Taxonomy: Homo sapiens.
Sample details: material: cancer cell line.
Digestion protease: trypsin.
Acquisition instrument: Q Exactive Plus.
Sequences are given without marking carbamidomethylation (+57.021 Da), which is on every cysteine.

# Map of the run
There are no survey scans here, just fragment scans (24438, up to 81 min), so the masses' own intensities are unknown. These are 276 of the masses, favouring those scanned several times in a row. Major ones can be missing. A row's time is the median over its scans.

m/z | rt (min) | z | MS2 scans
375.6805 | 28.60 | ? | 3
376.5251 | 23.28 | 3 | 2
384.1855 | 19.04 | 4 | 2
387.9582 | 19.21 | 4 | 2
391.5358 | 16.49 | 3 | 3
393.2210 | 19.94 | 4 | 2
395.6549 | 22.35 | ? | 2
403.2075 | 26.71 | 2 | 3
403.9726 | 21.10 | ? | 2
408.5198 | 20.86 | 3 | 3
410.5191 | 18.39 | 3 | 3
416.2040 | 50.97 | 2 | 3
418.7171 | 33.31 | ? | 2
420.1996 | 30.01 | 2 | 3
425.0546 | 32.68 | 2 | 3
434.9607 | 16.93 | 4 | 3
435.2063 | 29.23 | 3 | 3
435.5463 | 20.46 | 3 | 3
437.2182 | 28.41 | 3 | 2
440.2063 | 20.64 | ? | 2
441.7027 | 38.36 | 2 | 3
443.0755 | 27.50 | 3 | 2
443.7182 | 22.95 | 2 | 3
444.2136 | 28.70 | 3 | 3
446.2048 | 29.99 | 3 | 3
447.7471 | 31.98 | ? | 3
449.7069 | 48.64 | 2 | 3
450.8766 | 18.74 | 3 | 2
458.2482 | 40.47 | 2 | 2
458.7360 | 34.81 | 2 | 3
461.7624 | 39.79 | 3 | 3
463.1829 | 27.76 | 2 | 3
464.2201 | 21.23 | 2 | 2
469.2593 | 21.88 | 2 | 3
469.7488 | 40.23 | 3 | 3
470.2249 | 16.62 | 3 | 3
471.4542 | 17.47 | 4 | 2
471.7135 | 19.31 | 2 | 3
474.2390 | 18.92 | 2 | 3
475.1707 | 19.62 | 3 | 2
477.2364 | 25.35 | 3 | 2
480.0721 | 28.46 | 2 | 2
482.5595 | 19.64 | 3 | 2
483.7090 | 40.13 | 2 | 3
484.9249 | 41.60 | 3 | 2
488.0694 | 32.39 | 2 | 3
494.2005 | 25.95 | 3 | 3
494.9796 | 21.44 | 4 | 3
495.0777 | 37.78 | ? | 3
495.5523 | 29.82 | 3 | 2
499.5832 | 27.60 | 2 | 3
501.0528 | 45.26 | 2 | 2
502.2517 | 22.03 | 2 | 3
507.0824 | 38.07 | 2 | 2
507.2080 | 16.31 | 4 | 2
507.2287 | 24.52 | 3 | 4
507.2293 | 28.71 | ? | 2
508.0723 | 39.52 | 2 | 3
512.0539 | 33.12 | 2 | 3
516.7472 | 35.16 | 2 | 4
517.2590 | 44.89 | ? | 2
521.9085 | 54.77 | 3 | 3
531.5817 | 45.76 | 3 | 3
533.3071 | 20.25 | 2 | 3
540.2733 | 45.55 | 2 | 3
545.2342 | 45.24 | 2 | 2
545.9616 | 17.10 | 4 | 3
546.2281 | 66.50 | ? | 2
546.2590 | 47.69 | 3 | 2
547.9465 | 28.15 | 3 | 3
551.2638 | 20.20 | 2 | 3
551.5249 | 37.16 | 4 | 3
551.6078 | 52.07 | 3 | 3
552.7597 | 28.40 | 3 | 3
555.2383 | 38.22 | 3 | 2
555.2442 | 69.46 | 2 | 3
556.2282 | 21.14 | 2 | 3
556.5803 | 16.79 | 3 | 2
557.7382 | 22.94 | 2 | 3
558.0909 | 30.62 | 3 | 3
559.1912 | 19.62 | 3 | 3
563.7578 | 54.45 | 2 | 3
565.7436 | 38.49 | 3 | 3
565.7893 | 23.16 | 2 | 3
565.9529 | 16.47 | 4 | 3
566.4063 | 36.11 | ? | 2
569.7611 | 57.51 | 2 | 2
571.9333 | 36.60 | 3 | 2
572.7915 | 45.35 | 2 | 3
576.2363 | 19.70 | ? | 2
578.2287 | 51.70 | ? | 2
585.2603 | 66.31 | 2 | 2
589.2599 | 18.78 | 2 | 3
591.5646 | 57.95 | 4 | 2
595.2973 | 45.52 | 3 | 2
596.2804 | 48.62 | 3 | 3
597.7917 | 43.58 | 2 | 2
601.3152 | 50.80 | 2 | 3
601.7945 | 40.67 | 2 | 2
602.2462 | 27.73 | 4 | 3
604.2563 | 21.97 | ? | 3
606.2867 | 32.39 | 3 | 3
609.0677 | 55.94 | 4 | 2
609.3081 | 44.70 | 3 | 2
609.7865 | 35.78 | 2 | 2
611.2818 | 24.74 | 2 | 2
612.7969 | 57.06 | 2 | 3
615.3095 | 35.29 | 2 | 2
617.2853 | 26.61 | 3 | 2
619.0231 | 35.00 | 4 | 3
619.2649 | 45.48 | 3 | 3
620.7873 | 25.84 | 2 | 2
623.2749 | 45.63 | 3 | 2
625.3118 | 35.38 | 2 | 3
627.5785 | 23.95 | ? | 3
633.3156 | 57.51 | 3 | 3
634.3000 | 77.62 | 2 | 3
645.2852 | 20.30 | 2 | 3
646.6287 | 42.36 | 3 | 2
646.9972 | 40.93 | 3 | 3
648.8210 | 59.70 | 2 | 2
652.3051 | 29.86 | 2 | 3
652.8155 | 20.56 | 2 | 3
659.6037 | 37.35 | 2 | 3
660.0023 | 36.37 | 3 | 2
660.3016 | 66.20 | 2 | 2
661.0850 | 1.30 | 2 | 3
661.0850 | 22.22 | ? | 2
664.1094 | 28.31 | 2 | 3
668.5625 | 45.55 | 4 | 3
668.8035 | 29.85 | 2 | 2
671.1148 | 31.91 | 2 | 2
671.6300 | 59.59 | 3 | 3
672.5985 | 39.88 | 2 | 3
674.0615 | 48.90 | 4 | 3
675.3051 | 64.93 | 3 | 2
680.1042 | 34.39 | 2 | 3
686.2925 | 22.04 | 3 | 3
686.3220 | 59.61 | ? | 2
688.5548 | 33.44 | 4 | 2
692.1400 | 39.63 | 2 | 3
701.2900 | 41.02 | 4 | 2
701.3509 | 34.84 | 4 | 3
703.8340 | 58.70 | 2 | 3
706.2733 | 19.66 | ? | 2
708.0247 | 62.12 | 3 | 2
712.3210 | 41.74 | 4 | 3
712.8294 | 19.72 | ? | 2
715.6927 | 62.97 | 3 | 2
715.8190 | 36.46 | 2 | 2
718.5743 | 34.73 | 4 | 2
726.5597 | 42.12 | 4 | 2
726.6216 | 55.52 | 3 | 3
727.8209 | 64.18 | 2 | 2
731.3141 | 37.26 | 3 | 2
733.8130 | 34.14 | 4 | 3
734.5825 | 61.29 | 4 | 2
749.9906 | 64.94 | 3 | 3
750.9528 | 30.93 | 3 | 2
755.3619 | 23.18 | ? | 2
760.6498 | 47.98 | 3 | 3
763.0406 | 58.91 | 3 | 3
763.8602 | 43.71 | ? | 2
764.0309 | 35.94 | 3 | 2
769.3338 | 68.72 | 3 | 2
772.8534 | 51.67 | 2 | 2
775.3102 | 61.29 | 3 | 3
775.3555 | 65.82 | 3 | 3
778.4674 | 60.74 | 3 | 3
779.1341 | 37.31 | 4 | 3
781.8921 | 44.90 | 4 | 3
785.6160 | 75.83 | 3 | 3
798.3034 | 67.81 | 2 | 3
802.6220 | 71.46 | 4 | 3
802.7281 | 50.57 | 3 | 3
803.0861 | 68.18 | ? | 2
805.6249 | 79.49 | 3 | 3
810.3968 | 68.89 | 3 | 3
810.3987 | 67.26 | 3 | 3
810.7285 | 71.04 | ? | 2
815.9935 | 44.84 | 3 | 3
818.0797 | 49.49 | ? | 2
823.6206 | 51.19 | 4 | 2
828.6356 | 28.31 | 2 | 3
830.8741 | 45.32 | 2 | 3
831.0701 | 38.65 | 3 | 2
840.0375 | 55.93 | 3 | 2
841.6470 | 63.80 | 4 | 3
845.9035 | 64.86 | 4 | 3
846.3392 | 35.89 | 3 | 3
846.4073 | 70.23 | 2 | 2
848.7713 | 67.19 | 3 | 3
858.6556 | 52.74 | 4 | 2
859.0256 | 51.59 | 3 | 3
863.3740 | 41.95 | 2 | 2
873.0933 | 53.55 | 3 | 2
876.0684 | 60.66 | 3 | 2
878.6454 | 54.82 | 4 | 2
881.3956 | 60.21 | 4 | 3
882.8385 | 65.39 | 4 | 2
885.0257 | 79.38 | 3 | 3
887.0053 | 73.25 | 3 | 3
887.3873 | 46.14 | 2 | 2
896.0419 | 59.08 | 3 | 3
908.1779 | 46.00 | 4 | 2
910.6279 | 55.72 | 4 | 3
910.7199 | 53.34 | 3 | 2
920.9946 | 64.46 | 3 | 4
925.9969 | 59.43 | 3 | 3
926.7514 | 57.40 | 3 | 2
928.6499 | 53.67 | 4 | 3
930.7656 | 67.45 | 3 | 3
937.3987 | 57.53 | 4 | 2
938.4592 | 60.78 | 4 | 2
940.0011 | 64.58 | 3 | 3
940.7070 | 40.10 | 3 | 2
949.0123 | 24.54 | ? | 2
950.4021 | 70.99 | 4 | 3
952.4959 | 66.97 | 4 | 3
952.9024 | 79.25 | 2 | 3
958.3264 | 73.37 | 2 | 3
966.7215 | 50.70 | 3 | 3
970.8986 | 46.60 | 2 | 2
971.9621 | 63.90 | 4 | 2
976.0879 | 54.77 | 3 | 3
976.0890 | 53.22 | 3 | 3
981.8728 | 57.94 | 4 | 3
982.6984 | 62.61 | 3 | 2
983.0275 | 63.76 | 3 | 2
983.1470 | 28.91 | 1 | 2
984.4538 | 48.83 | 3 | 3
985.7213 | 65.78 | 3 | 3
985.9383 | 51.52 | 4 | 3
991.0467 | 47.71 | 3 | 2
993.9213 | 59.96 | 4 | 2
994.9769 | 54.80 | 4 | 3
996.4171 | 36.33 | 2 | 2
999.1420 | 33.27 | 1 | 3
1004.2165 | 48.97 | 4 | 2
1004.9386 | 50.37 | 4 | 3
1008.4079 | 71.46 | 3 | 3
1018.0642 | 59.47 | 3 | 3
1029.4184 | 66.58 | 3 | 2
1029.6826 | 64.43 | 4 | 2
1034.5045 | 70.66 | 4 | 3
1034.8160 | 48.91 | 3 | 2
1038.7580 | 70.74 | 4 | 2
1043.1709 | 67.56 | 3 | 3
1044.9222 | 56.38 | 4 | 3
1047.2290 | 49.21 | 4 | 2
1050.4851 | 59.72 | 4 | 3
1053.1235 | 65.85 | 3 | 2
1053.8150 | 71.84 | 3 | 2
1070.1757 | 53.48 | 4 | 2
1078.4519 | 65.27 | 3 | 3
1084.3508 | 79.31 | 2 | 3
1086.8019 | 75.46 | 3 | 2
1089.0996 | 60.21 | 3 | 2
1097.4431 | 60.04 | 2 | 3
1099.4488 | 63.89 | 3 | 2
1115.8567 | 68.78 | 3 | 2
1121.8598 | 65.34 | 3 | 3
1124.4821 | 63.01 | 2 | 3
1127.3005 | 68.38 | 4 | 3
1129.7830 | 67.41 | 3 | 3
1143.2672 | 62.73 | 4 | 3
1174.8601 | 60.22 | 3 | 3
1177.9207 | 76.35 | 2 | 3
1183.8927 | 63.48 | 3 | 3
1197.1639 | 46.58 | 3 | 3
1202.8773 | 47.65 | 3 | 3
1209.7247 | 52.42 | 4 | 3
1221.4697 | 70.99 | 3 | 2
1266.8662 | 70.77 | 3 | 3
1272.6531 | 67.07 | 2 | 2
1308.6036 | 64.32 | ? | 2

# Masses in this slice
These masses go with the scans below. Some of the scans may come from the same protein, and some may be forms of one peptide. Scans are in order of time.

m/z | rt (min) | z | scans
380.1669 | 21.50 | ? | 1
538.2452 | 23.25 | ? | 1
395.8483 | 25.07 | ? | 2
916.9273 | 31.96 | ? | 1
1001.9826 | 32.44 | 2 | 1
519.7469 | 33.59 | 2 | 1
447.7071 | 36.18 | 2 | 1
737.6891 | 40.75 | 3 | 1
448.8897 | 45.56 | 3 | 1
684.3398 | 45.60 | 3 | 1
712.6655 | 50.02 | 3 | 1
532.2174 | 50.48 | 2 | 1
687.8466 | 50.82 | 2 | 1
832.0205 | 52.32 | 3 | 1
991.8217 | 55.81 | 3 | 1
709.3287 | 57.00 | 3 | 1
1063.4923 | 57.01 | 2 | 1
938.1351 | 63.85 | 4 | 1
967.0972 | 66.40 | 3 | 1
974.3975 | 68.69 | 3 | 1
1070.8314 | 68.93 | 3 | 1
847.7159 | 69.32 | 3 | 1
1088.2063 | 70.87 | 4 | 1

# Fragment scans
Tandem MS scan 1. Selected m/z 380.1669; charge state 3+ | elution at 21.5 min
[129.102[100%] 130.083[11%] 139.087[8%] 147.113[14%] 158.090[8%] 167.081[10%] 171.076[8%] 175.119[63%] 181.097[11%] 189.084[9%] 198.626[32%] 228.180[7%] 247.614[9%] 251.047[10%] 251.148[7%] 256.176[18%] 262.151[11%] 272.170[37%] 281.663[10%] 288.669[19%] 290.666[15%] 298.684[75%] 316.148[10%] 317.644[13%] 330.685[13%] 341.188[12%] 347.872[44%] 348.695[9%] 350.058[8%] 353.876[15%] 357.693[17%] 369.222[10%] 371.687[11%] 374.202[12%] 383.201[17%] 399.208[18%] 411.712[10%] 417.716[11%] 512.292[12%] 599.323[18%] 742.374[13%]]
Assignments:
m/z 158.090: y1-NH3
m/z 171.076: b2-H2O
m/z 175.119: y1
m/z 189.084: b2
m/z 262.151: y2
m/z 348.695: y6++
m/z 383.201: y7-H3PO4++
m/z 399.208: y3
m/z 512.292: y4
m/z 599.323: y5
Sequence: STSS[Phospho]PSLHSR
Confidence: 0.90

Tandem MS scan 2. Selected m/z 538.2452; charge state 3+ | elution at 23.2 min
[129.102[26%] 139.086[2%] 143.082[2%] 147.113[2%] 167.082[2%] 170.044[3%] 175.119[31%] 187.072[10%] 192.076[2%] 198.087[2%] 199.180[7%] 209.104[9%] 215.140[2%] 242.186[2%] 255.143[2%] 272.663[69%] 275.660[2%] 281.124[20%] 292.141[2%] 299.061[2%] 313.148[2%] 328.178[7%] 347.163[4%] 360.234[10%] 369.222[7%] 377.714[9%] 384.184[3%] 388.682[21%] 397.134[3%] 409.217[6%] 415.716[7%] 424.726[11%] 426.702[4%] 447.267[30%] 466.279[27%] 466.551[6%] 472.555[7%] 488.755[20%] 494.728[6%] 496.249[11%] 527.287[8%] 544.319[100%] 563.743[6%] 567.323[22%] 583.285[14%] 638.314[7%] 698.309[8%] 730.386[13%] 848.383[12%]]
Assignments:
m/z 175.119: y1
m/z 187.072: internal-EG
m/z 215.140: internal-LT
m/z 242.186: b2
m/z 272.663: y5++
m/z 328.178: y6-H2O++
m/z 360.234: y3
m/z 447.267: y4
m/z 544.319: y5
m/z 730.386: y7
Sequence: KLTS[Phospho]DEEGEPSGKR
Confidence: 0.60
Also possible: KLT[Phospho]SDEEGEPSGKR (prob. 0.35)
Positional isomers that this scan does not fully resolve.

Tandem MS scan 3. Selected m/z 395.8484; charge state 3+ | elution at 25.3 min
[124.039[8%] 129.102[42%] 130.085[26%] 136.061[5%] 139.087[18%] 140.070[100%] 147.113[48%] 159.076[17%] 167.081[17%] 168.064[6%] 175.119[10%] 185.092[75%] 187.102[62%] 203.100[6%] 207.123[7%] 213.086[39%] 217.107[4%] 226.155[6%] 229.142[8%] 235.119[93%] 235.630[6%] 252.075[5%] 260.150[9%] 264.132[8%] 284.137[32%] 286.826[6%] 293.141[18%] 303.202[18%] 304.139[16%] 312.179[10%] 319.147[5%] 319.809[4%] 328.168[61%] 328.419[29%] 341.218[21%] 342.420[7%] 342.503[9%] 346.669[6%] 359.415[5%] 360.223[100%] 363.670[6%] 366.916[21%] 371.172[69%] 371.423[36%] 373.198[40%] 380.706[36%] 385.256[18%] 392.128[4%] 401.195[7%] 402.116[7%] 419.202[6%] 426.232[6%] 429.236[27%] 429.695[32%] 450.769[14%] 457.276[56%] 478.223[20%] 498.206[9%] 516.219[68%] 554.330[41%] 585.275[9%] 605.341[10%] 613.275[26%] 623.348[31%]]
Assignments:
m/z 129.102: y1-H2O
m/z 130.085: y1-NH3
m/z 147.113: y1
m/z 203.100: a2
m/z 213.086: b2-H2O
m/z 229.142: y5++
m/z 303.202: y3
m/z 312.179: y7-H3PO4++
m/z 360.223: y4
m/z 380.706: y8-H3PO4++
m/z 402.116: internal-PHS[Phospho]
m/z 429.236: y9-H3PO4++
m/z 429.695: y8++
m/z 457.276: y5
m/z 478.223: y9++
m/z 554.330: y6
m/z 623.348: y7-H3PO4
Sequence: ETPHS[Phospho]PPGGVK
Confidence: 0.99

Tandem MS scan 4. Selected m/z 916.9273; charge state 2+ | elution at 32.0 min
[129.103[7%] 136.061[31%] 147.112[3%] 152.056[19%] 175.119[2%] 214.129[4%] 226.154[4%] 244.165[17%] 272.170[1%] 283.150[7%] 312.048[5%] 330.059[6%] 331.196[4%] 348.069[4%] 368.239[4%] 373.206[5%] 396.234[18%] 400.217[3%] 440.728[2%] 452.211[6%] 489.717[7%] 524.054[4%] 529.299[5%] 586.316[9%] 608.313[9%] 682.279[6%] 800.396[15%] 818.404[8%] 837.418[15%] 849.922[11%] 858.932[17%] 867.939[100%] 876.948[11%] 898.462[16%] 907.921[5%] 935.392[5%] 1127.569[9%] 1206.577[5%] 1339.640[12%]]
Assignments:
m/z 129.103: y1-H2O
m/z 147.112: y1
m/z 214.129: b2
m/z 226.154: y2-H2O
m/z 244.165: y2
m/z 283.150: b3-H3PO4
m/z 396.234: b4-H3PO4
m/z 440.728: y9-H2O++
m/z 529.299: y5
m/z 586.316: y6
m/z 608.313: b6-H3PO4
m/z 837.418: b8-H3PO4
m/z 867.939: precursor-H3PO4++
m/z 898.462: y9
m/z 907.921: precursor-H2O++
m/z 935.392: b8
m/z 1127.569: y11
m/z 1206.577: b12-H3PO4
m/z 1339.640: y13
Sequence: RGS[Phospho]LPDTQPSQGPSTPK
Confidence: 0.99

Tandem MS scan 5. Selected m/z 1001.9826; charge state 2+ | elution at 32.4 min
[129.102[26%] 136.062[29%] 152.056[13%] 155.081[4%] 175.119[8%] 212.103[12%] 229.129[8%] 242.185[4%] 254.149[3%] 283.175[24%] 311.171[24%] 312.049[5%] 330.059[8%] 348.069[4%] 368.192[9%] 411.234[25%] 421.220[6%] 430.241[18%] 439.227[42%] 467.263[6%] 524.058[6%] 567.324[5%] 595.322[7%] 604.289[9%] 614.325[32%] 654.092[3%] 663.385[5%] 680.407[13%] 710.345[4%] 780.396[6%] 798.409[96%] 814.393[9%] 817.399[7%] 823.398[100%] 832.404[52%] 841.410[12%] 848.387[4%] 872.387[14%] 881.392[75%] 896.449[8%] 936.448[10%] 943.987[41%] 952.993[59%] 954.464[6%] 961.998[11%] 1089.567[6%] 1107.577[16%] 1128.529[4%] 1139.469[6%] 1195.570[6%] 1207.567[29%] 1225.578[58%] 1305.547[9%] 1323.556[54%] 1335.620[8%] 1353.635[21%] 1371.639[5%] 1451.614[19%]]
Assignments:
m/z 155.081: internal-PG
m/z 175.119: y1
m/z 212.103: internal-PGG
m/z 229.129: y2-NH3
m/z 242.185: b2
m/z 283.175: internal-KPG
m/z 311.171: internal-PGGV
m/z 368.192: internal-PGGVG
m/z 430.241: y4
m/z 439.227: internal-PGGVGA
m/z 467.263: b11-H2O++
m/z 614.325: y6
m/z 663.385: b8-NH3
m/z 680.407: b8
m/z 780.396: y8-H2O
m/z 798.409: y8
m/z 832.404: y19-H3PO4++
m/z 872.387: y19-H2O++
m/z 881.392: y19++
m/z 896.449: y20-H3PO4++
m/z 952.993: precursor-H3PO4++
m/z 954.464: y10-H3PO4
m/z 1107.577: b13-H3PO4
m/z 1128.529: y12-H3PO4
m/z 1139.469: y11
m/z 1225.578: y13-H3PO4
m/z 1305.547: y13-H2O
m/z 1323.556: y13
m/z 1353.635: y15-H3PO4
m/z 1371.639: b15-H2O
m/z 1451.614: y15
Sequence: LKPGGVGAPSSSS[Phospho]PSPSPSAR
Confidence: 0.90

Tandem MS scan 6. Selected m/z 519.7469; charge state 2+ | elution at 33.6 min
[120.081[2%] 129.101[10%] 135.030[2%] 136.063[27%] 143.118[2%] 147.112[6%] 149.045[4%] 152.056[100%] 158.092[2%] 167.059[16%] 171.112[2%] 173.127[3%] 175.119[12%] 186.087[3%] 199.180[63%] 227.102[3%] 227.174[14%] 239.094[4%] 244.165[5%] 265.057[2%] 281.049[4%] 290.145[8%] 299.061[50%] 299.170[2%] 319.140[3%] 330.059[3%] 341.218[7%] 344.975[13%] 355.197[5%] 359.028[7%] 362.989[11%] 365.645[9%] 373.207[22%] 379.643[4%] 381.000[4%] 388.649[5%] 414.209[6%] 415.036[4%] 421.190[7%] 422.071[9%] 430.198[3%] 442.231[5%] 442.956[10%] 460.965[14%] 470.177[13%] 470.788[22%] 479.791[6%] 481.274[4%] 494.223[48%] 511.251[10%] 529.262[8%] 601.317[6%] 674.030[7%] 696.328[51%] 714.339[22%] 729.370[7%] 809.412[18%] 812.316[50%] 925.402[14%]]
Assignments:
m/z 129.101: y1-H2O
m/z 147.112: y1
m/z 199.180: a2
m/z 227.174: b2
m/z 299.170: internal-LGQ
m/z 355.197: y3-H2O
m/z 373.207: y3
m/z 442.231: y4-H3PO4
m/z 481.274: b5-H2O
m/z 529.262: y5-H3PO4
m/z 714.339: y7-H3PO4
m/z 812.316: y7
m/z 925.402: y8
Sequence: ILGQSS[Phospho]PEK
Confidence: 0.85
Also possible: ILGQS[Phospho]SPEK (prob. 0.10)
Positional isomers that this scan does not fully resolve.

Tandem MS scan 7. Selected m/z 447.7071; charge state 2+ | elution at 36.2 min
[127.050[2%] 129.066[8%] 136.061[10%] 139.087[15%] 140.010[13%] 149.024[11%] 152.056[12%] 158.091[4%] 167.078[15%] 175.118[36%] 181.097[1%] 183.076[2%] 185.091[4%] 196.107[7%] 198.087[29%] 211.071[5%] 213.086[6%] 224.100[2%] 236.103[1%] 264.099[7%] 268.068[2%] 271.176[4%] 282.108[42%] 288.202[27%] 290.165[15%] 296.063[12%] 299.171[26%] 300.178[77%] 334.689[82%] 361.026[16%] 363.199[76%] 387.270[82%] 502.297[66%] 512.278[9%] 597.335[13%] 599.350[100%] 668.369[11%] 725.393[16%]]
Assignments:
m/z 129.066: b2
m/z 158.091: y1-NH3
m/z 175.118: y1
m/z 185.091: internal-PD-CO
m/z 198.087: b3-H3PO4
m/z 213.086: internal-PD
m/z 268.068: a3
m/z 271.176: y2-NH3
m/z 288.202: y2
m/z 296.063: b3
m/z 300.178: y5++
m/z 334.689: y6-H3PO4++
m/z 363.199: y7-H3PO4++
m/z 387.270: y3
m/z 502.297: y4
m/z 599.350: y5
m/z 668.369: y6-H3PO4
m/z 725.393: y7-H3PO4
Sequence: AGS[Phospho]PDVLR
Confidence: 0.99

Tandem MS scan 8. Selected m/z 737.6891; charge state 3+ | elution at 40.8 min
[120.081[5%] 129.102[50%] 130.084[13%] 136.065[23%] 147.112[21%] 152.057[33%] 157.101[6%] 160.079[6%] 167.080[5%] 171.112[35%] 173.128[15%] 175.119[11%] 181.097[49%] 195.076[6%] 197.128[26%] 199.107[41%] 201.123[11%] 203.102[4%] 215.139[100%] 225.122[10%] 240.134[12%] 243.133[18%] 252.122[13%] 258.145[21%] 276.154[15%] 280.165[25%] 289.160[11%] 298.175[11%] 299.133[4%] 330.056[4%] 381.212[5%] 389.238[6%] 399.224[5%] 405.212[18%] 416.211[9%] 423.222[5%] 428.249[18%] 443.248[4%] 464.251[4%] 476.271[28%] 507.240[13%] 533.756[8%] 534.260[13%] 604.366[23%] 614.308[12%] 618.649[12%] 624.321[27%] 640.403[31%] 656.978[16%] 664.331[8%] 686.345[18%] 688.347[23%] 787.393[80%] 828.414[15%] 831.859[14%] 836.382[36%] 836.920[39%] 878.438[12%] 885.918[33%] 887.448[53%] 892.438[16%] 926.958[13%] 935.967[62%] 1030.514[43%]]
Assignments:
m/z 129.102: y1-H2O
m/z 130.084: y1-NH3
m/z 147.112: y1
m/z 171.112: internal-PT-CO
m/z 173.128: internal-TV-CO
m/z 181.097: internal-PT-H2O
m/z 199.107: internal-PT
m/z 201.123: internal-TV
m/z 203.102: internal-TT
m/z 215.139: a2
m/z 225.122: b2-H2O
m/z 243.133: b2
m/z 258.145: y2-H2O
m/z 276.154: y2
m/z 280.165: internal-PTV-H2O
m/z 298.175: internal-PTV
m/z 389.238: y3
m/z 399.224: internal-PTVT
m/z 416.211: internal-VTTN
m/z 423.222: b4-H2O
m/z 476.271: y4
m/z 604.366: y5
m/z 656.978: y17+++
m/z 686.345: y12-H3PO4++
m/z 787.393: y14-H3PO4++
m/z 836.382: y14++
m/z 836.920: y15-H3PO4++
m/z 885.918: y15++
m/z 887.448: y16-H3PO4++
m/z 935.967: y17-H3PO4++
m/z 1030.514: y9-H3PO4
Sequence: ELPTVTTNVQNS[Phospho]QDKSIEK
Confidence: 0.99

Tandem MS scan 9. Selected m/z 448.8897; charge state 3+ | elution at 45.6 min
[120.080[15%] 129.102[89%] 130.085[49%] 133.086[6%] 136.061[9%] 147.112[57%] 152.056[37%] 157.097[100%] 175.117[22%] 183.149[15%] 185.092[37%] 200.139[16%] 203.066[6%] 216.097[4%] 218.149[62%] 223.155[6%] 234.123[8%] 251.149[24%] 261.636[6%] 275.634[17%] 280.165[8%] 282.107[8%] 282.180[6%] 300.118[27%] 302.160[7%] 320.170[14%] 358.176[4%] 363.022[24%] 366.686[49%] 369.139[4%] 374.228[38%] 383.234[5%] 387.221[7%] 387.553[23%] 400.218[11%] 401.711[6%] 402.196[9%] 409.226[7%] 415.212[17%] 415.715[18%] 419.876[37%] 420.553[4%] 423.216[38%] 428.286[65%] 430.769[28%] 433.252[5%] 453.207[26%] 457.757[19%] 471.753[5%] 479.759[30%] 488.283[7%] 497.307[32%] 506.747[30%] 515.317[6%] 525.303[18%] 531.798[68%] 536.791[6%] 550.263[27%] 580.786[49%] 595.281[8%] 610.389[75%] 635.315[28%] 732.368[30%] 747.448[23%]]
Assignments:
m/z 129.102: y1-H2O
m/z 130.085: y1-NH3
m/z 147.112: y1
m/z 157.097: a2
m/z 185.092: b2
m/z 200.139: y2-H2O
m/z 203.066: internal-SD
m/z 218.149: y2
m/z 223.155: internal-LH-CO
m/z 251.149: internal-LH
m/z 282.107: internal-PSD-H2O
m/z 282.180: internal-PLA
m/z 300.118: internal-PSD
m/z 366.686: b7-H2O++
m/z 369.139: b4-H2O
m/z 374.228: y7-H3PO4++
m/z 419.876: y11+++
m/z 423.216: y7++
m/z 428.286: y4
m/z 430.769: y8-H3PO4++
m/z 453.207: internal-SDLH
m/z 479.759: y8++
m/z 488.283: y9-H3PO4++
m/z 497.307: y5-H3PO4
m/z 531.798: y10-H3PO4++
m/z 550.263: internal-PSDLH
m/z 580.786: y10++
m/z 595.281: y5
m/z 610.389: y6-H3PO4
m/z 732.368: b7-H2O
m/z 747.448: y7-H3PO4
Sequence: SPSDLHIS[Phospho]PLAK
Confidence: 0.99

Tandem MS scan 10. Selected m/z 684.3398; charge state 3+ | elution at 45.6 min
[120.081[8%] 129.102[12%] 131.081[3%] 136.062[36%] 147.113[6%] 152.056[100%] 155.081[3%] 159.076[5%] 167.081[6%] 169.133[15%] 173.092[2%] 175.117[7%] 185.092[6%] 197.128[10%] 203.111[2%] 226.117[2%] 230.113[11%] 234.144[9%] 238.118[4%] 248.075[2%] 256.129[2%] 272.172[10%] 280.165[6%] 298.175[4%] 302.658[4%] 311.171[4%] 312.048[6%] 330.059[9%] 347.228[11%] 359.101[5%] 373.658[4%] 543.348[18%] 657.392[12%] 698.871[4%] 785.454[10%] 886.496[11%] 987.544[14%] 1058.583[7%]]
Assignments:
m/z 129.102: y1-H2O
m/z 131.081: a2
m/z 147.113: y1
m/z 159.076: b2
m/z 234.144: y2
m/z 238.118: b3-H2O
m/z 256.129: b3
m/z 280.165: internal-PVT-H2O
m/z 298.175: internal-PVT
m/z 311.171: internal-NPV
m/z 347.228: y3
m/z 543.348: y5
m/z 657.392: y6
m/z 698.871: y14-H3PO4++
m/z 785.454: y7
m/z 886.496: y8
m/z 987.544: y9
m/z 1058.583: y10
Sequence: ASPVTTS[Phospho]PTAATTQNPVLSK
Confidence: 0.90

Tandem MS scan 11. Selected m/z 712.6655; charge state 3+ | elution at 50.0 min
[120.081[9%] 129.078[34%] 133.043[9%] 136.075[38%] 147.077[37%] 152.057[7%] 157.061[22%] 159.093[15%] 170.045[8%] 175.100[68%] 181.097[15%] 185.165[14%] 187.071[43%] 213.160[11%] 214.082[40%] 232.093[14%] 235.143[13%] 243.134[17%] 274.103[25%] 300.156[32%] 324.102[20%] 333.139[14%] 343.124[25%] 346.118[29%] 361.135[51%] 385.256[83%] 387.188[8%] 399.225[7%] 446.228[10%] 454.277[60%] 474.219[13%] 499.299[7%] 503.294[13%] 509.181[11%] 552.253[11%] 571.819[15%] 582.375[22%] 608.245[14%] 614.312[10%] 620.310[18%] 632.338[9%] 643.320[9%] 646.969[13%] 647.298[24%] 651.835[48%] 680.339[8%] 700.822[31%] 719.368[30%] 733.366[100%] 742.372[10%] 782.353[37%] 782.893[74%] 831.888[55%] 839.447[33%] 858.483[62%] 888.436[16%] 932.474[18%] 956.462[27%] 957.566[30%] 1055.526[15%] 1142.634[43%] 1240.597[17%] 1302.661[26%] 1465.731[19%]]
Assignments:
m/z 120.081: imm. F
m/z 133.043: imm. C(cam)
m/z 136.075: imm. Y
m/z 147.077: a2
m/z 157.061: b2-H2O
m/z 185.165: internal-IV-CO
m/z 187.071: internal-GE
m/z 213.160: internal-IV
m/z 214.082: b3-H2O
m/z 232.093: b3
m/z 243.134: internal-EI
m/z 274.103: internal-SGE
m/z 300.156: internal-GEI
m/z 324.102: internal-YC
m/z 333.139: a4
m/z 343.124: b4-H2O
m/z 346.118: internal-CGQ
m/z 361.135: b4
m/z 385.256: y3
m/z 387.188: internal-SGEI
m/z 399.225: internal-GEIV
m/z 454.277: y4-H3PO4
m/z 474.219: b5
m/z 509.181: internal-YCGQ
m/z 552.253: y4
m/z 571.819: y10-H3PO4++
m/z 582.375: y5-H3PO4
m/z 651.835: y11-H3PO4++
m/z 700.822: y11++
m/z 733.366: y12-H3PO4++
m/z 782.353: y12++
m/z 782.893: y13-H3PO4++
m/z 831.888: y13++
m/z 839.447: y14-H3PO4++
m/z 858.483: y7-H3PO4
m/z 888.436: y14++
m/z 932.474: y16-H3PO4++
m/z 956.462: y7
m/z 1055.526: y8
m/z 1142.634: y10-H3PO4
m/z 1240.597: y10
m/z 1302.661: y11-H3PO4
m/z 1465.731: y12-H3PO4
Sequence: SSGEIVYCGQVFEKS[Phospho]PLR
Confidence: 0.99

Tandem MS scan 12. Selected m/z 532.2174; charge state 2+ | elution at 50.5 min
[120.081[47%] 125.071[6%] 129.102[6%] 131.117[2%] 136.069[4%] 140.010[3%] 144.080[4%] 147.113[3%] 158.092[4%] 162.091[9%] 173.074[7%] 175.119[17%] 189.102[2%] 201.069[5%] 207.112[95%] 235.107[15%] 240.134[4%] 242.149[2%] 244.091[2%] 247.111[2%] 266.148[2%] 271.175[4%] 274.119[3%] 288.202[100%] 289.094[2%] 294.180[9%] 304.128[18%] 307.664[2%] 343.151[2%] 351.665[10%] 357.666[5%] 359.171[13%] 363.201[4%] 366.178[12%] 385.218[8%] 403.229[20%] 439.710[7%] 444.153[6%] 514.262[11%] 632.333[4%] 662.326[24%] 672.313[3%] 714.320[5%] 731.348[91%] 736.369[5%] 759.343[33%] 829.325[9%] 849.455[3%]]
Assignments:
m/z 120.081: imm. F
m/z 158.092: y1-NH3
m/z 175.119: y1
m/z 207.112: a2
m/z 235.107: b2
m/z 244.091: internal-QD
m/z 266.148: y4++
m/z 271.175: y2-NH3
m/z 288.202: y2
m/z 304.128: b3-H3PO4
m/z 366.178: y6-H3PO4++
m/z 385.218: y3-H2O
m/z 403.229: y3
m/z 439.710: y7-H3PO4++
m/z 514.262: y4-NH3
m/z 662.326: y5
m/z 731.348: y6-H3PO4
m/z 829.325: y6
Sequence: SFS[Phospho]MQDLR
Confidence: 0.99

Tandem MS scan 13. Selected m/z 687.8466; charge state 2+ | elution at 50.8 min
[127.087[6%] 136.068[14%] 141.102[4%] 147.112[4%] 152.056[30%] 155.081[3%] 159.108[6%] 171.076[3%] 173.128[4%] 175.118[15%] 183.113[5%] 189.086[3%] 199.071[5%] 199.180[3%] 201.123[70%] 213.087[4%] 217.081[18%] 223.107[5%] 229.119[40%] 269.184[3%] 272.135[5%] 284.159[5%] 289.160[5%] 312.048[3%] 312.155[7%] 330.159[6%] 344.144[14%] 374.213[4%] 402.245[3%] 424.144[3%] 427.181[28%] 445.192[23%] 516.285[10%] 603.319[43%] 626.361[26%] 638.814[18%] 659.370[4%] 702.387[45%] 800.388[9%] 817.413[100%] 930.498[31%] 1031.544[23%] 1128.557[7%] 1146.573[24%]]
Assignments:
m/z 175.118: y1
m/z 189.086: internal-DT-CO
m/z 199.071: internal-DT-H2O
m/z 201.123: a2
m/z 217.081: internal-DT
m/z 229.119: b2
m/z 272.135: y2-NH3
m/z 289.160: y2
m/z 344.144: b3
m/z 402.245: y3
m/z 427.181: b4-H2O
m/z 445.192: b4
m/z 516.285: y4
m/z 603.319: y5
m/z 702.387: y6
m/z 800.388: y7-NH3
m/z 817.413: y7
m/z 930.498: y8
m/z 1031.544: y9
m/z 1128.557: y10-H2O
m/z 1146.573: y10
Sequence: DLDTIDVSNLNR
Confidence: 0.99

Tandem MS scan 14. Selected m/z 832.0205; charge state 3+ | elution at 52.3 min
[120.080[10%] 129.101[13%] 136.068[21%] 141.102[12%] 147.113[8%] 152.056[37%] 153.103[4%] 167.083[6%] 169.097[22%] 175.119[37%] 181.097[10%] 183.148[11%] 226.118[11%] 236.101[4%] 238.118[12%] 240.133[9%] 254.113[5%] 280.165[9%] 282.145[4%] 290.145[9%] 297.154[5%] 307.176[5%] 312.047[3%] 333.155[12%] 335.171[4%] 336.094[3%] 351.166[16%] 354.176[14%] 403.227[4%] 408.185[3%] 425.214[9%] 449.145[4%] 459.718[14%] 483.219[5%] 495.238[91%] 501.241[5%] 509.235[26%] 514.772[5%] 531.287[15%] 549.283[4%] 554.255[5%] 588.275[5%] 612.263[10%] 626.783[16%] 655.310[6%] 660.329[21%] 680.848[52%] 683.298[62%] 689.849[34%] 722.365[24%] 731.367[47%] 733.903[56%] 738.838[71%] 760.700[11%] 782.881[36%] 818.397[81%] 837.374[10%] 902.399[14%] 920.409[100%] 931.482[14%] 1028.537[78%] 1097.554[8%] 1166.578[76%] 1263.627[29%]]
Assignments:
m/z 141.102: a2
m/z 169.097: b2
m/z 175.119: y1
m/z 226.118: internal-PAG
m/z 240.133: b3
m/z 282.145: internal-PPS
m/z 290.145: y2
m/z 297.154: b4
m/z 336.094: internal-PGT[Phospho]
m/z 354.176: internal-PAGQ
m/z 403.227: y3
m/z 408.185: b5-NH3
m/z 425.214: b5
m/z 449.145: internal-PPSS[Phospho]
m/z 483.219: internal-PAGQE
m/z 514.772: y9++
m/z 531.287: y4
m/z 549.283: y10-H3PO4++
m/z 554.255: b6
m/z 612.263: internal-PAGQEE
m/z 660.329: y5
m/z 683.298: b7
m/z 689.849: y13-H3PO4++
m/z 731.367: y6
m/z 738.838: y13++
m/z 818.397: y7
m/z 837.374: b9
m/z 920.409: b10-H3PO4
m/z 931.482: y8
m/z 1028.537: y9
m/z 1097.554: y10-H3PO4
Sequence: APAGQEEPGT[Phospho]PPSS[Phospho]PLSAEQLDR
Confidence: 0.98

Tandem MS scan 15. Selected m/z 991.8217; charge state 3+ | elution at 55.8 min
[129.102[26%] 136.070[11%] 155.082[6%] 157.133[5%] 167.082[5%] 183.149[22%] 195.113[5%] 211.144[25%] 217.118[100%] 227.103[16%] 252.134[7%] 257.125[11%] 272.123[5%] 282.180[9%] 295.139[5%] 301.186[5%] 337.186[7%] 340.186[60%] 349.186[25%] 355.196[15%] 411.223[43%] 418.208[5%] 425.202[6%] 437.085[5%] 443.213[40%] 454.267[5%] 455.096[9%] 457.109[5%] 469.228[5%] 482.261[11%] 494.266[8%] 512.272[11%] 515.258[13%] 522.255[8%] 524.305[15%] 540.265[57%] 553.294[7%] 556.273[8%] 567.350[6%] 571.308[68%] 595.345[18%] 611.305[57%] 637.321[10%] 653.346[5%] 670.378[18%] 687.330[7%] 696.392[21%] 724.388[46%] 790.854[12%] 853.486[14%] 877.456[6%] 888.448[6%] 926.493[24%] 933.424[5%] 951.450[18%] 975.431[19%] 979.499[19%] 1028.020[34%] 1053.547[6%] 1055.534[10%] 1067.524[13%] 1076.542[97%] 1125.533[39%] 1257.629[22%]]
Assignments:
m/z 155.082: internal-PG
m/z 157.133: a2
m/z 183.149: internal-LP-CO
m/z 195.113: internal-PP
m/z 211.144: internal-LP
m/z 217.118: y2
m/z 227.103: internal-EP
m/z 252.134: internal-PPG
m/z 257.125: internal-GQA
m/z 282.180: b3
m/z 337.186: internal-KPE-H2O
m/z 340.186: internal-PLE
m/z 349.186: internal-PPPG
m/z 355.196: internal-KPE
m/z 411.223: internal-PLEA
m/z 425.202: y4-H2O
m/z 443.213: y4
m/z 454.267: internal-VKPE
m/z 524.305: b5
m/z 540.265: internal-PLEAE
m/z 553.294: y5-H2O
m/z 567.350: a6
m/z 571.308: y5
m/z 595.345: b6
m/z 637.321: internal-PLEAEP
m/z 653.346: y6-NH3
m/z 670.378: y6
m/z 696.392: a7
m/z 724.388: b7
m/z 926.493: y9
m/z 951.450: y18++
m/z 979.499: y20-H3PO4++
m/z 1028.020: y21-H3PO4++
m/z 1055.534: y10
m/z 1076.542: y22-H3PO4++
m/z 1125.533: y22++
m/z 1257.629: y12
Sequence: ALPLEAEPPPGPPS[Phospho]PSVTTEGQAVKPEPT
Confidence: 0.70
Also possible: ALPLEAEPPPGPPSPS[Phospho]VTTEGQAVKPEPT (prob. 0.25)
Positional isomers that this scan does not fully resolve.

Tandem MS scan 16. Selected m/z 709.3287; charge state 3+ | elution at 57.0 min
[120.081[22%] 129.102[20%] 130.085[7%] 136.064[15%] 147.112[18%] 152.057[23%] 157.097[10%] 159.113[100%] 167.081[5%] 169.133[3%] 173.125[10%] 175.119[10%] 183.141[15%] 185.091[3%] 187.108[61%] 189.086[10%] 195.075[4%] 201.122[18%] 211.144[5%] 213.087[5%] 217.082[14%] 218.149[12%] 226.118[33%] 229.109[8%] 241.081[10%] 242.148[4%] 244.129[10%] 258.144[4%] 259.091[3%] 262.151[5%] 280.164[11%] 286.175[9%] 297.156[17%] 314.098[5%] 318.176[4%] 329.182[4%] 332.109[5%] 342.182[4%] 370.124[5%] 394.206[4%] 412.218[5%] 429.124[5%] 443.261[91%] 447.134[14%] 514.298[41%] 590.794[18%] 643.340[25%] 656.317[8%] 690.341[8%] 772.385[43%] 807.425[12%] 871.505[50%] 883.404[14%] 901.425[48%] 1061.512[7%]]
Assignments:
m/z 129.102: y1-H2O
m/z 130.085: y1-NH3
m/z 147.112: y1
m/z 157.097: internal-VG
m/z 159.113: a2
m/z 187.108: b2
m/z 201.122: y2-NH3
m/z 211.144: internal-PL
m/z 218.149: y2
m/z 226.118: internal-PQ
m/z 241.081: internal-EE-H2O
m/z 244.129: internal-VGS
m/z 258.144: internal-GSL
m/z 259.091: internal-EE
m/z 286.175: b3
m/z 297.156: internal-APQ
m/z 329.182: y3-NH3
m/z 412.218: b5-H2O
m/z 443.261: y4
m/z 514.298: y5
m/z 590.794: y11-H3PO4++
m/z 643.340: y6
m/z 656.317: y12-H3PO4++
m/z 772.385: y7
m/z 901.425: y8
Sequence: SVVGSLSSMS[Phospho]PLEEEAPQAK
Confidence: 0.99

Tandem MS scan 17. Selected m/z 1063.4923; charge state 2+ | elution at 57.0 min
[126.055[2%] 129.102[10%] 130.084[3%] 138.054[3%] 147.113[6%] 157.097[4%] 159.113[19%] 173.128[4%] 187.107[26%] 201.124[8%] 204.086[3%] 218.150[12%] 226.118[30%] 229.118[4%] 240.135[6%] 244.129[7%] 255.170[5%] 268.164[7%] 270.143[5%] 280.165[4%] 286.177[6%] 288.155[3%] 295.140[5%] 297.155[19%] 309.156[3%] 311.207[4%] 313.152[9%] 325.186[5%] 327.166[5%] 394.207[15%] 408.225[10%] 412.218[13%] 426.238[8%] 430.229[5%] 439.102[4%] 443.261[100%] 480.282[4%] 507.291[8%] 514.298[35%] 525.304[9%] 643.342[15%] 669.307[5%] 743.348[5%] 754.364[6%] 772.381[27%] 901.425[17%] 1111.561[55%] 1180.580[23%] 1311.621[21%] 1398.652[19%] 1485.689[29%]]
The same neutral mass as scan 16, in a different charge state and at about the same time. Shared peaks include scan 16's b3, y1, y2, y4, y5, y6, y7 and y8.
Assignments:
m/z 129.102: y1-H2O
m/z 130.084: y1-NH3
m/z 147.113: y1
m/z 157.097: internal-VG
m/z 159.113: a2
m/z 187.107: b2
m/z 201.124: y2-NH3
m/z 218.150: y2
m/z 226.118: internal-PQ
m/z 244.129: internal-VGS
m/z 268.164: b3-H2O
m/z 270.143: internal-SLS-H2O
m/z 286.177: b3
m/z 288.155: internal-SLS
m/z 297.155: internal-APQ
m/z 325.186: b4-H2O
m/z 412.218: b5-H2O
m/z 426.238: y4-NH3
m/z 430.229: b5
m/z 443.261: y4
m/z 514.298: y5
m/z 525.304: b6-H2O
m/z 643.342: y6
m/z 669.307: internal-PLEEEA
m/z 743.348: y14-H3PO4++
m/z 772.381: y7
m/z 901.425: y8
m/z 1111.561: y10
m/z 1180.580: y11-H3PO4
m/z 1311.621: y12-H3PO4
m/z 1398.652: y13-H3PO4
m/z 1485.689: y14-H3PO4
Sequence: SVVGSLSSMS[Phospho]PLEEEAPQAK
Confidence: 0.98

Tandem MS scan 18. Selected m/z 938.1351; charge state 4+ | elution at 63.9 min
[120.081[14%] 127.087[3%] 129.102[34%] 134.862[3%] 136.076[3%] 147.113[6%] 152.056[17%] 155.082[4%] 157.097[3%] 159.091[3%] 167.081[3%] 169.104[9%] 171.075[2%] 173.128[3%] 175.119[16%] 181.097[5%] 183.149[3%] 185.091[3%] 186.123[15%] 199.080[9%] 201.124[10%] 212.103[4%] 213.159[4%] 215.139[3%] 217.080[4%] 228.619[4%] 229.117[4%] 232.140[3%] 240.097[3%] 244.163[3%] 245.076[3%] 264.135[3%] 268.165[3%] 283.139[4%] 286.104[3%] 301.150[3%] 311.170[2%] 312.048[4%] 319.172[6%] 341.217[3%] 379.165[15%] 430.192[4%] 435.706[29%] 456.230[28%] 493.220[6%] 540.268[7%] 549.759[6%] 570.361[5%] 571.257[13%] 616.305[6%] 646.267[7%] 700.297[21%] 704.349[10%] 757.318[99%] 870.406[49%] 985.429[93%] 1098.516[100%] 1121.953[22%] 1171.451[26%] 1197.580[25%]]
Assignments:
m/z 173.128: internal-TV-CO
m/z 175.119: y1
m/z 186.123: b2
m/z 201.124: internal-TV
m/z 213.159: internal-LV
m/z 217.080: internal-TD
m/z 228.619: y4++
m/z 229.117: internal-LD
m/z 232.140: y2
m/z 245.076: internal-DE
m/z 283.139: b3-H2O
m/z 301.150: b3
m/z 319.172: y3
m/z 379.165: y7++
m/z 430.192: b4
m/z 435.706: y8++
m/z 456.230: y4
m/z 493.220: y9++
m/z 549.759: y10++
m/z 571.257: y5
m/z 646.267: b6
m/z 700.297: y6
m/z 757.318: y7
m/z 870.406: y8
m/z 985.429: y9
m/z 1098.516: y10
m/z 1197.580: y11
Sequence: GKDETDS[Phospho]PTVHLGLDS[Phospho]DS[Phospho]ESELVIDLGEDHSGR
Confidence: 0.25
Also possible: GKDETDS[Phospho]PTVHLGLDS[Phospho]DSES[Phospho]ELVIDLGEDHSGR (prob. 0.20); GKDETDS[Phospho]PTVHLGLDSDS[Phospho]ES[Phospho]ELVIDLGEDHSGR (prob. 0.15); GKDETDS[Phospho]PT[Phospho]VHLGLDSDS[Phospho]ESELVIDLGEDHSGR (prob. 0.10)
Positional isomers that this scan does not fully resolve.

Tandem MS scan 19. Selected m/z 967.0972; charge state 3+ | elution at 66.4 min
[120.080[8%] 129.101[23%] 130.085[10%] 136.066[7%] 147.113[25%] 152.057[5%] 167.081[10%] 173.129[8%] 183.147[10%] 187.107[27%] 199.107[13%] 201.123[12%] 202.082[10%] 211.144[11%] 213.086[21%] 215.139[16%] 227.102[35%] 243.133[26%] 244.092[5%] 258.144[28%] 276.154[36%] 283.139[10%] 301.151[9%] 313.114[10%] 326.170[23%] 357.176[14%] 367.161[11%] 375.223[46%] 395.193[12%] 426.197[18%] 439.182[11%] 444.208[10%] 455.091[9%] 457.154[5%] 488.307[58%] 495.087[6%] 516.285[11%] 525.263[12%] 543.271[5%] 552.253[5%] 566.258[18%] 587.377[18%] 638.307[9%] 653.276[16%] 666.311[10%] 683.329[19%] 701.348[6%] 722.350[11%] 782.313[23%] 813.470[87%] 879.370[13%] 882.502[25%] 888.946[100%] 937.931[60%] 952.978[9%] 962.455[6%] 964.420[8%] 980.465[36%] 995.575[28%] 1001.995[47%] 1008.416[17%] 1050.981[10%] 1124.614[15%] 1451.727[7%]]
Assignments:
m/z 129.101: y1-H2O
m/z 130.085: y1-NH3
m/z 147.113: y1
m/z 187.107: internal-SV
m/z 199.107: internal-PE-CO
m/z 202.082: internal-NS
m/z 213.086: internal-PD
m/z 215.139: a2
m/z 227.102: internal-PE
m/z 243.133: b2
m/z 244.092: internal-EN
m/z 258.144: y2-H2O
m/z 276.154: y2
m/z 283.139: internal-NSV-H2O
m/z 301.151: internal-NSV
m/z 326.170: internal-PDI
m/z 357.176: b3
m/z 375.223: y3
m/z 395.193: internal-APEP
m/z 426.197: b4-H2O
m/z 439.182: internal-PEPD
m/z 444.208: b4
m/z 488.307: y4
m/z 525.263: b5-H2O
m/z 543.271: b5
m/z 587.377: y5
m/z 683.329: b7-H2O
m/z 701.348: b7
m/z 813.470: y7
m/z 882.502: y8-H3PO4
m/z 937.931: y16-H3PO4++
m/z 962.455: y8-H2O
m/z 980.465: y8
m/z 995.575: y9-H3PO4
m/z 1050.981: y18-H3PO4++
m/z 1124.614: y10-H3PO4
Sequence: LENSVSAPEPDIS[Phospho]EEELS[Phospho]PEVIVEK
Confidence: 0.99

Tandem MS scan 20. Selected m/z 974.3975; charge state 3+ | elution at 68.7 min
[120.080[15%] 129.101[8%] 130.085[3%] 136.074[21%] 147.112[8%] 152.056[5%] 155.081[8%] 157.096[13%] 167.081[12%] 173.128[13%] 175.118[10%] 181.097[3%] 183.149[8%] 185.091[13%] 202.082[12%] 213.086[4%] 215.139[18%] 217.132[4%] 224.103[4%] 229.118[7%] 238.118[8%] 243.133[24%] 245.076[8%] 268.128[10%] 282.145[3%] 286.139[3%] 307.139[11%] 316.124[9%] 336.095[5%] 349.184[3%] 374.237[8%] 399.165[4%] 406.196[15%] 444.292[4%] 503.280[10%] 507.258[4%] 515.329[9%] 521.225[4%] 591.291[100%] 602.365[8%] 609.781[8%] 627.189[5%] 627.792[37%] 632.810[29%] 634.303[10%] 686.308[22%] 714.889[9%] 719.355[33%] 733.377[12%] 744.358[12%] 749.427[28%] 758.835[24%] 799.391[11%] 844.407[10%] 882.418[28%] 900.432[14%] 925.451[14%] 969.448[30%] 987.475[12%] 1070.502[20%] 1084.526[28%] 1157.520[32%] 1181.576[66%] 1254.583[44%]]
Assignments:
m/z 120.080: imm. F
m/z 136.074: imm. Y
m/z 155.081: internal-PG
m/z 157.096: internal-PS-CO
m/z 167.081: internal-PS-H2O
m/z 175.118: y1
m/z 185.091: internal-PS
m/z 202.082: b2
m/z 215.139: internal-TL
m/z 245.076: internal-DE
m/z 268.128: internal-PST-H2O
m/z 282.145: internal-PPS
m/z 286.139: internal-PST
m/z 316.124: b3
m/z 336.095: internal-PGT[Phospho]
m/z 591.291: y11++
m/z 632.810: y12-H3PO4++
m/z 686.308: y6
m/z 758.835: y14++
m/z 799.391: y7
m/z 900.432: y8
m/z 987.475: y9
m/z 1084.526: y10
m/z 1181.576: y11
Sequence: NSNMSDEFISLS[Phospho]PGT[Phospho]PPSTLSSSSYR
Confidence: 0.45
Also possible: NSNMS[Phospho]DEFISLSPGT[Phospho]PPSTLSSSSYR (prob. 0.20); NSNMSDEFIS[Phospho]LSPGT[Phospho]PPSTLSSSSYR (prob. 0.15); NSNMS[Phospho]DEFISLS[Phospho]PGTPPSTLSSSSYR (prob. 0.05)
Positional isomers that this scan does not fully resolve.

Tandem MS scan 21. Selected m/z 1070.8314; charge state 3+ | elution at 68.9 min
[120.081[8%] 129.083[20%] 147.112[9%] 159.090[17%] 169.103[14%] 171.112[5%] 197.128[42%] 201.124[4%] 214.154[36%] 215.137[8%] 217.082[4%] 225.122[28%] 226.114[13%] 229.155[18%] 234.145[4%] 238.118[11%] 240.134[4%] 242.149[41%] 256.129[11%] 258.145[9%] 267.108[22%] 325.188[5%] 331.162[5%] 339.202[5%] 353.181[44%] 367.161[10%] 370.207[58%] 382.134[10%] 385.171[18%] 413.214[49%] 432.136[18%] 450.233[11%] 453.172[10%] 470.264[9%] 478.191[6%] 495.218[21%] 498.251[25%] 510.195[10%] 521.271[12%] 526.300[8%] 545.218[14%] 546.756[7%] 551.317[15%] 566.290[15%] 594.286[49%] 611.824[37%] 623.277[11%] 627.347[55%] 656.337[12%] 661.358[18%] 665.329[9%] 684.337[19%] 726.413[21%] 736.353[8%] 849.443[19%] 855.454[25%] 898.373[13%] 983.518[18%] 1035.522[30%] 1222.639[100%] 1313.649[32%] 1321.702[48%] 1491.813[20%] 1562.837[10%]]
Assignments:
m/z 147.112: y1
m/z 159.090: imm. W
m/z 171.112: internal-GL
m/z 197.128: internal-TI-H2O
m/z 201.124: internal-VT
m/z 214.154: a2
m/z 215.137: internal-TI
m/z 225.122: b2-NH3
m/z 242.149: b2
m/z 258.145: y2-H2O
m/z 267.108: internal-HE
m/z 339.202: internal-LQP
m/z 353.181: b3-NH3
m/z 370.207: b3
m/z 413.214: y3
m/z 450.233: b4-NH3
m/z 470.264: internal-LQEV
m/z 521.271: b5-NH3
m/z 526.300: y4
m/z 611.824: y11-H3PO4++
m/z 627.347: y5
m/z 661.358: y12-H3PO4++
m/z 726.413: y6
m/z 849.443: b8-H3PO4
m/z 855.454: y7
m/z 983.518: y8
m/z 1035.522: b9-H3PO4
m/z 1222.639: y11-H3PO4
m/z 1321.702: y12-H3PO4
m/z 1491.813: y14-H3PO4
m/z 1562.837: y15-H3PO4
Sequence: QLQPAS[Phospho]ELWSSDGAAGLVGS[Phospho]LQEVTIHEK
Confidence: 0.40
Also possible: QLQPASELWSS[Phospho]DGAAGLVGS[Phospho]LQEVTIHEK (prob. 0.35); QLQPASELWS[Phospho]SDGAAGLVGS[Phospho]LQEVTIHEK (prob. 0.25)
Positional isomers that this scan does not fully resolve.

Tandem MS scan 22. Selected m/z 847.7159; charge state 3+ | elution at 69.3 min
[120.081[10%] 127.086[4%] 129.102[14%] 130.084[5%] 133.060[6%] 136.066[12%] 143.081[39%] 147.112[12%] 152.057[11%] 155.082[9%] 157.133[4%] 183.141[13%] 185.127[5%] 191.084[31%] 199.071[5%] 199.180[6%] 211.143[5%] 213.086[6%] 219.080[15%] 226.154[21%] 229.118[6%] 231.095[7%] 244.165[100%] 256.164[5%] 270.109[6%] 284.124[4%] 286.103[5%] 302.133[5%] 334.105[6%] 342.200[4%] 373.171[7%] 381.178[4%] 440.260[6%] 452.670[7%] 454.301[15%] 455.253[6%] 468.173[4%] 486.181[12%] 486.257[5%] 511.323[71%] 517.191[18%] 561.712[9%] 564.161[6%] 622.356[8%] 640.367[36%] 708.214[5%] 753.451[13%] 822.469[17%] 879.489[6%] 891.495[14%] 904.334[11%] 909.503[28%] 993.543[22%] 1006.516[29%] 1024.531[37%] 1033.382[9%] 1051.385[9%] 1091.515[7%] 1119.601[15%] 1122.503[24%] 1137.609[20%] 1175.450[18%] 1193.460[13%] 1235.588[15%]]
Assignments:
m/z 127.086: internal-GP-CO
m/z 129.102: y1-H2O
m/z 130.084: y1-NH3
m/z 143.081: internal-AA
m/z 147.112: y1
m/z 155.082: internal-GP
m/z 157.133: internal-AL-CO
m/z 185.127: internal-AL
m/z 191.084: a2
m/z 211.143: internal-PL
m/z 213.086: internal-TE-H2O
m/z 219.080: b2
m/z 226.154: y2-H2O
m/z 229.118: internal-LD
m/z 231.095: internal-TE
m/z 244.165: y2
m/z 256.164: y5++
m/z 284.124: internal-EGP
m/z 302.133: internal-TEA
m/z 334.105: b3
m/z 342.200: internal-LLD
m/z 373.171: internal-DSGL
m/z 454.301: y4
m/z 455.253: y9-H3PO4++
m/z 511.323: y5
m/z 564.161: b5
m/z 622.356: y6-H2O
m/z 640.367: y6
m/z 708.214: b7
m/z 753.451: y7
m/z 822.469: y8-H3PO4
m/z 904.334: b9-H2O
m/z 909.503: y9-H3PO4
m/z 1024.531: y10-H3PO4
m/z 1033.382: b10-H2O
m/z 1051.385: b10
m/z 1122.503: y10
m/z 1137.609: y11-H3PO4
m/z 1175.450: b12-H2O
m/z 1193.460: b12
m/z 1235.588: y11
Sequence: SMDDDSGLTEAALLDSS[Phospho]LEGPLPK
Confidence: 0.80
Also possible: SMDDDSGLTEAALLDS[Phospho]SLEGPLPK (prob. 0.15)
Positional isomers that this scan does not fully resolve.

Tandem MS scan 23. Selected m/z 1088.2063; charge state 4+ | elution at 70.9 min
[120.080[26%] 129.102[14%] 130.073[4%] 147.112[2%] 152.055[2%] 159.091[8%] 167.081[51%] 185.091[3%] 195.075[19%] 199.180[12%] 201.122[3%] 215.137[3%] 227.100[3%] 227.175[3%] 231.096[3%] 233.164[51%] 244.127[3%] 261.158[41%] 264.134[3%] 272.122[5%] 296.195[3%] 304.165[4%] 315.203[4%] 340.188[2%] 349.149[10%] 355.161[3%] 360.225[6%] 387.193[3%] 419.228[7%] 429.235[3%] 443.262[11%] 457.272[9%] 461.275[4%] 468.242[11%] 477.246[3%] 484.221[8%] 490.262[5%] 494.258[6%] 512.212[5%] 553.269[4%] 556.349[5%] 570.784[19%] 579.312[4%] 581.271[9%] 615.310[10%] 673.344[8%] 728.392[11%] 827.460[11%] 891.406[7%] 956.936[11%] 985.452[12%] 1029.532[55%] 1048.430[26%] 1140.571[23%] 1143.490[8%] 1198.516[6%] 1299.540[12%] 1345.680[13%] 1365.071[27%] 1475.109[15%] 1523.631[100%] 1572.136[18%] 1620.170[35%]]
Assignments:
m/z 120.080: imm. F
m/z 129.102: y1-H2O
m/z 147.112: y1
m/z 201.122: internal-VT
m/z 215.137: internal-TL
m/z 233.164: a2
m/z 244.127: y2-NH3
m/z 261.158: b2
m/z 272.122: internal-DGV
m/z 360.225: b3
m/z 419.228: y4
m/z 429.235: internal-VTLD
m/z 443.262: b4-H2O
m/z 461.275: b4
m/z 490.262: y5
m/z 556.349: b5-H2O
m/z 579.312: y11++
m/z 673.344: y13++
m/z 728.392: b7-H2O
m/z 827.460: b8-H2O
m/z 891.406: y16++
m/z 956.936: y17++
m/z 1029.532: y10
m/z 1143.490: y20++
m/z 1198.516: y21-H2O++
m/z 1299.540: y23-H3PO4++
m/z 1345.680: y13
m/z 1365.071: y24-H3PO4++
m/z 1475.109: y26-H3PO4++
m/z 1523.631: y27-H3PO4++
m/z 1572.136: y28-H3PO4++
Sequence: FIVTLDGVPS[Phospho]PPGYMS[Phospho]DQEEDMCFEGMKPVNQTAASNK
Confidence: 0.80
Also possible: FIVT[Phospho]LDGVPSPPGYMS[Phospho]DQEEDMCFEGMKPVNQTAASNK (prob. 0.05)
Positional isomers that this scan does not fully resolve.

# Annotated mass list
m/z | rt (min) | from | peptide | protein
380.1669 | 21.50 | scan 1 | STSS[Phospho]PSLHSR | ANAPC1
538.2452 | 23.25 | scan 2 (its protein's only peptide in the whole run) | KLTS[Phospho]DEEGEPSGKR (site uncertain) | LEO1 (rests on one peptide)
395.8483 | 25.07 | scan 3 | ETPHS[Phospho]PPGGVK | RCSD1
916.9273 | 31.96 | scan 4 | RGS[Phospho]LPDTQPSQGPSTPK | KIF18B
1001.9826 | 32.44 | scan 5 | LKPGGVGAPSSSS[Phospho]PSPSPSAR | SYMPK
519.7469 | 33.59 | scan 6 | ILGQSS[Phospho]PEK (site uncertain) | ARID4A
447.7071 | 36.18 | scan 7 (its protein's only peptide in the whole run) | AGS[Phospho]PDVLR | ZNF740 (rests on one peptide)
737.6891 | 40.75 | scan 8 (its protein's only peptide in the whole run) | ELPTVTTNVQNS[Phospho]QDKSIEK | RAD51AP1 (rests on one peptide)
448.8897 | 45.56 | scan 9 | SPSDLHIS[Phospho]PLAK | WIZ
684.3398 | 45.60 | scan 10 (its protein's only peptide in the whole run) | ASPVTTS[Phospho]PTAATTQNPVLSK | LCOR (or a close relative) (rests on one peptide)
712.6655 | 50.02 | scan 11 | SSGEIVYCGQVFEKS[Phospho]PLR | RPL18A
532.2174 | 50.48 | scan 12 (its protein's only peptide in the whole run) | SFS[Phospho]MQDLR | REEP4 (rests on one peptide)
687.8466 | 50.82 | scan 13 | DLDTIDVSNLNR | UBA2
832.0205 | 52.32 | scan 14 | APAGQEEPGT[Phospho]PPSS[Phospho]PLSAEQLDR | UNG
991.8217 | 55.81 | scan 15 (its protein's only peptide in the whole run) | ALPLEAEPPPGPPS[Phospho]PSVTTEGQAVKPEPT (site uncertain) | ZNF276 (rests on one peptide)
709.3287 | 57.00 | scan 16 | SVVGSLSSMS[Phospho]PLEEEAPQAK | SYMPK
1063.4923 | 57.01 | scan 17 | SVVGSLSSMS[Phospho]PLEEEAPQAK | SYMPK
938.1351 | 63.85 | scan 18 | GKDETDS[Phospho]PTVHLGLDS[Phospho]DS[Phospho]ESELVIDLGEDHSGR (only a guess) | ZMYND8, if the peptide is right
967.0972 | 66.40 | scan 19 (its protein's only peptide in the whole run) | LENSVSAPEPDIS[Phospho]EEELS[Phospho]PEVIVEK | ZNF184 (rests on one peptide)
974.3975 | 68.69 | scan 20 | NSNMSDEFISLS[Phospho]PGT[Phospho]PPSTLSSSSYR (site uncertain) | BARD1
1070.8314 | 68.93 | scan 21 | QLQPAS[Phospho]ELWSSDGAAGLVGS[Phospho]LQEVTIHEK (site uncertain) | ANAPC1
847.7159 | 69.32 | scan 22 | SMDDDSGLTEAALLDSS[Phospho]LEGPLPK (site uncertain) | SYMPK
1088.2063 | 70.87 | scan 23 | FIVTLDGVPS[Phospho]PPGYMS[Phospho]DQEEDMCFEGMKPVNQTAASNK (site uncertain) | ZC3H14

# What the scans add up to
- Scans 1 and 21: 2 peptides of Anaphase-promoting complex subunit 1 (ANAPC1, Q9H1A4). These scans cover residues 41-69 and 331-340 of its 1944 residues.
- Scans 5, 16, 17 and 22: 3 peptides of Symplekin (SYMPK, Q92797). These scans cover residues 501-520, 1159-1179 and 1206-1229 of its 1274 residues.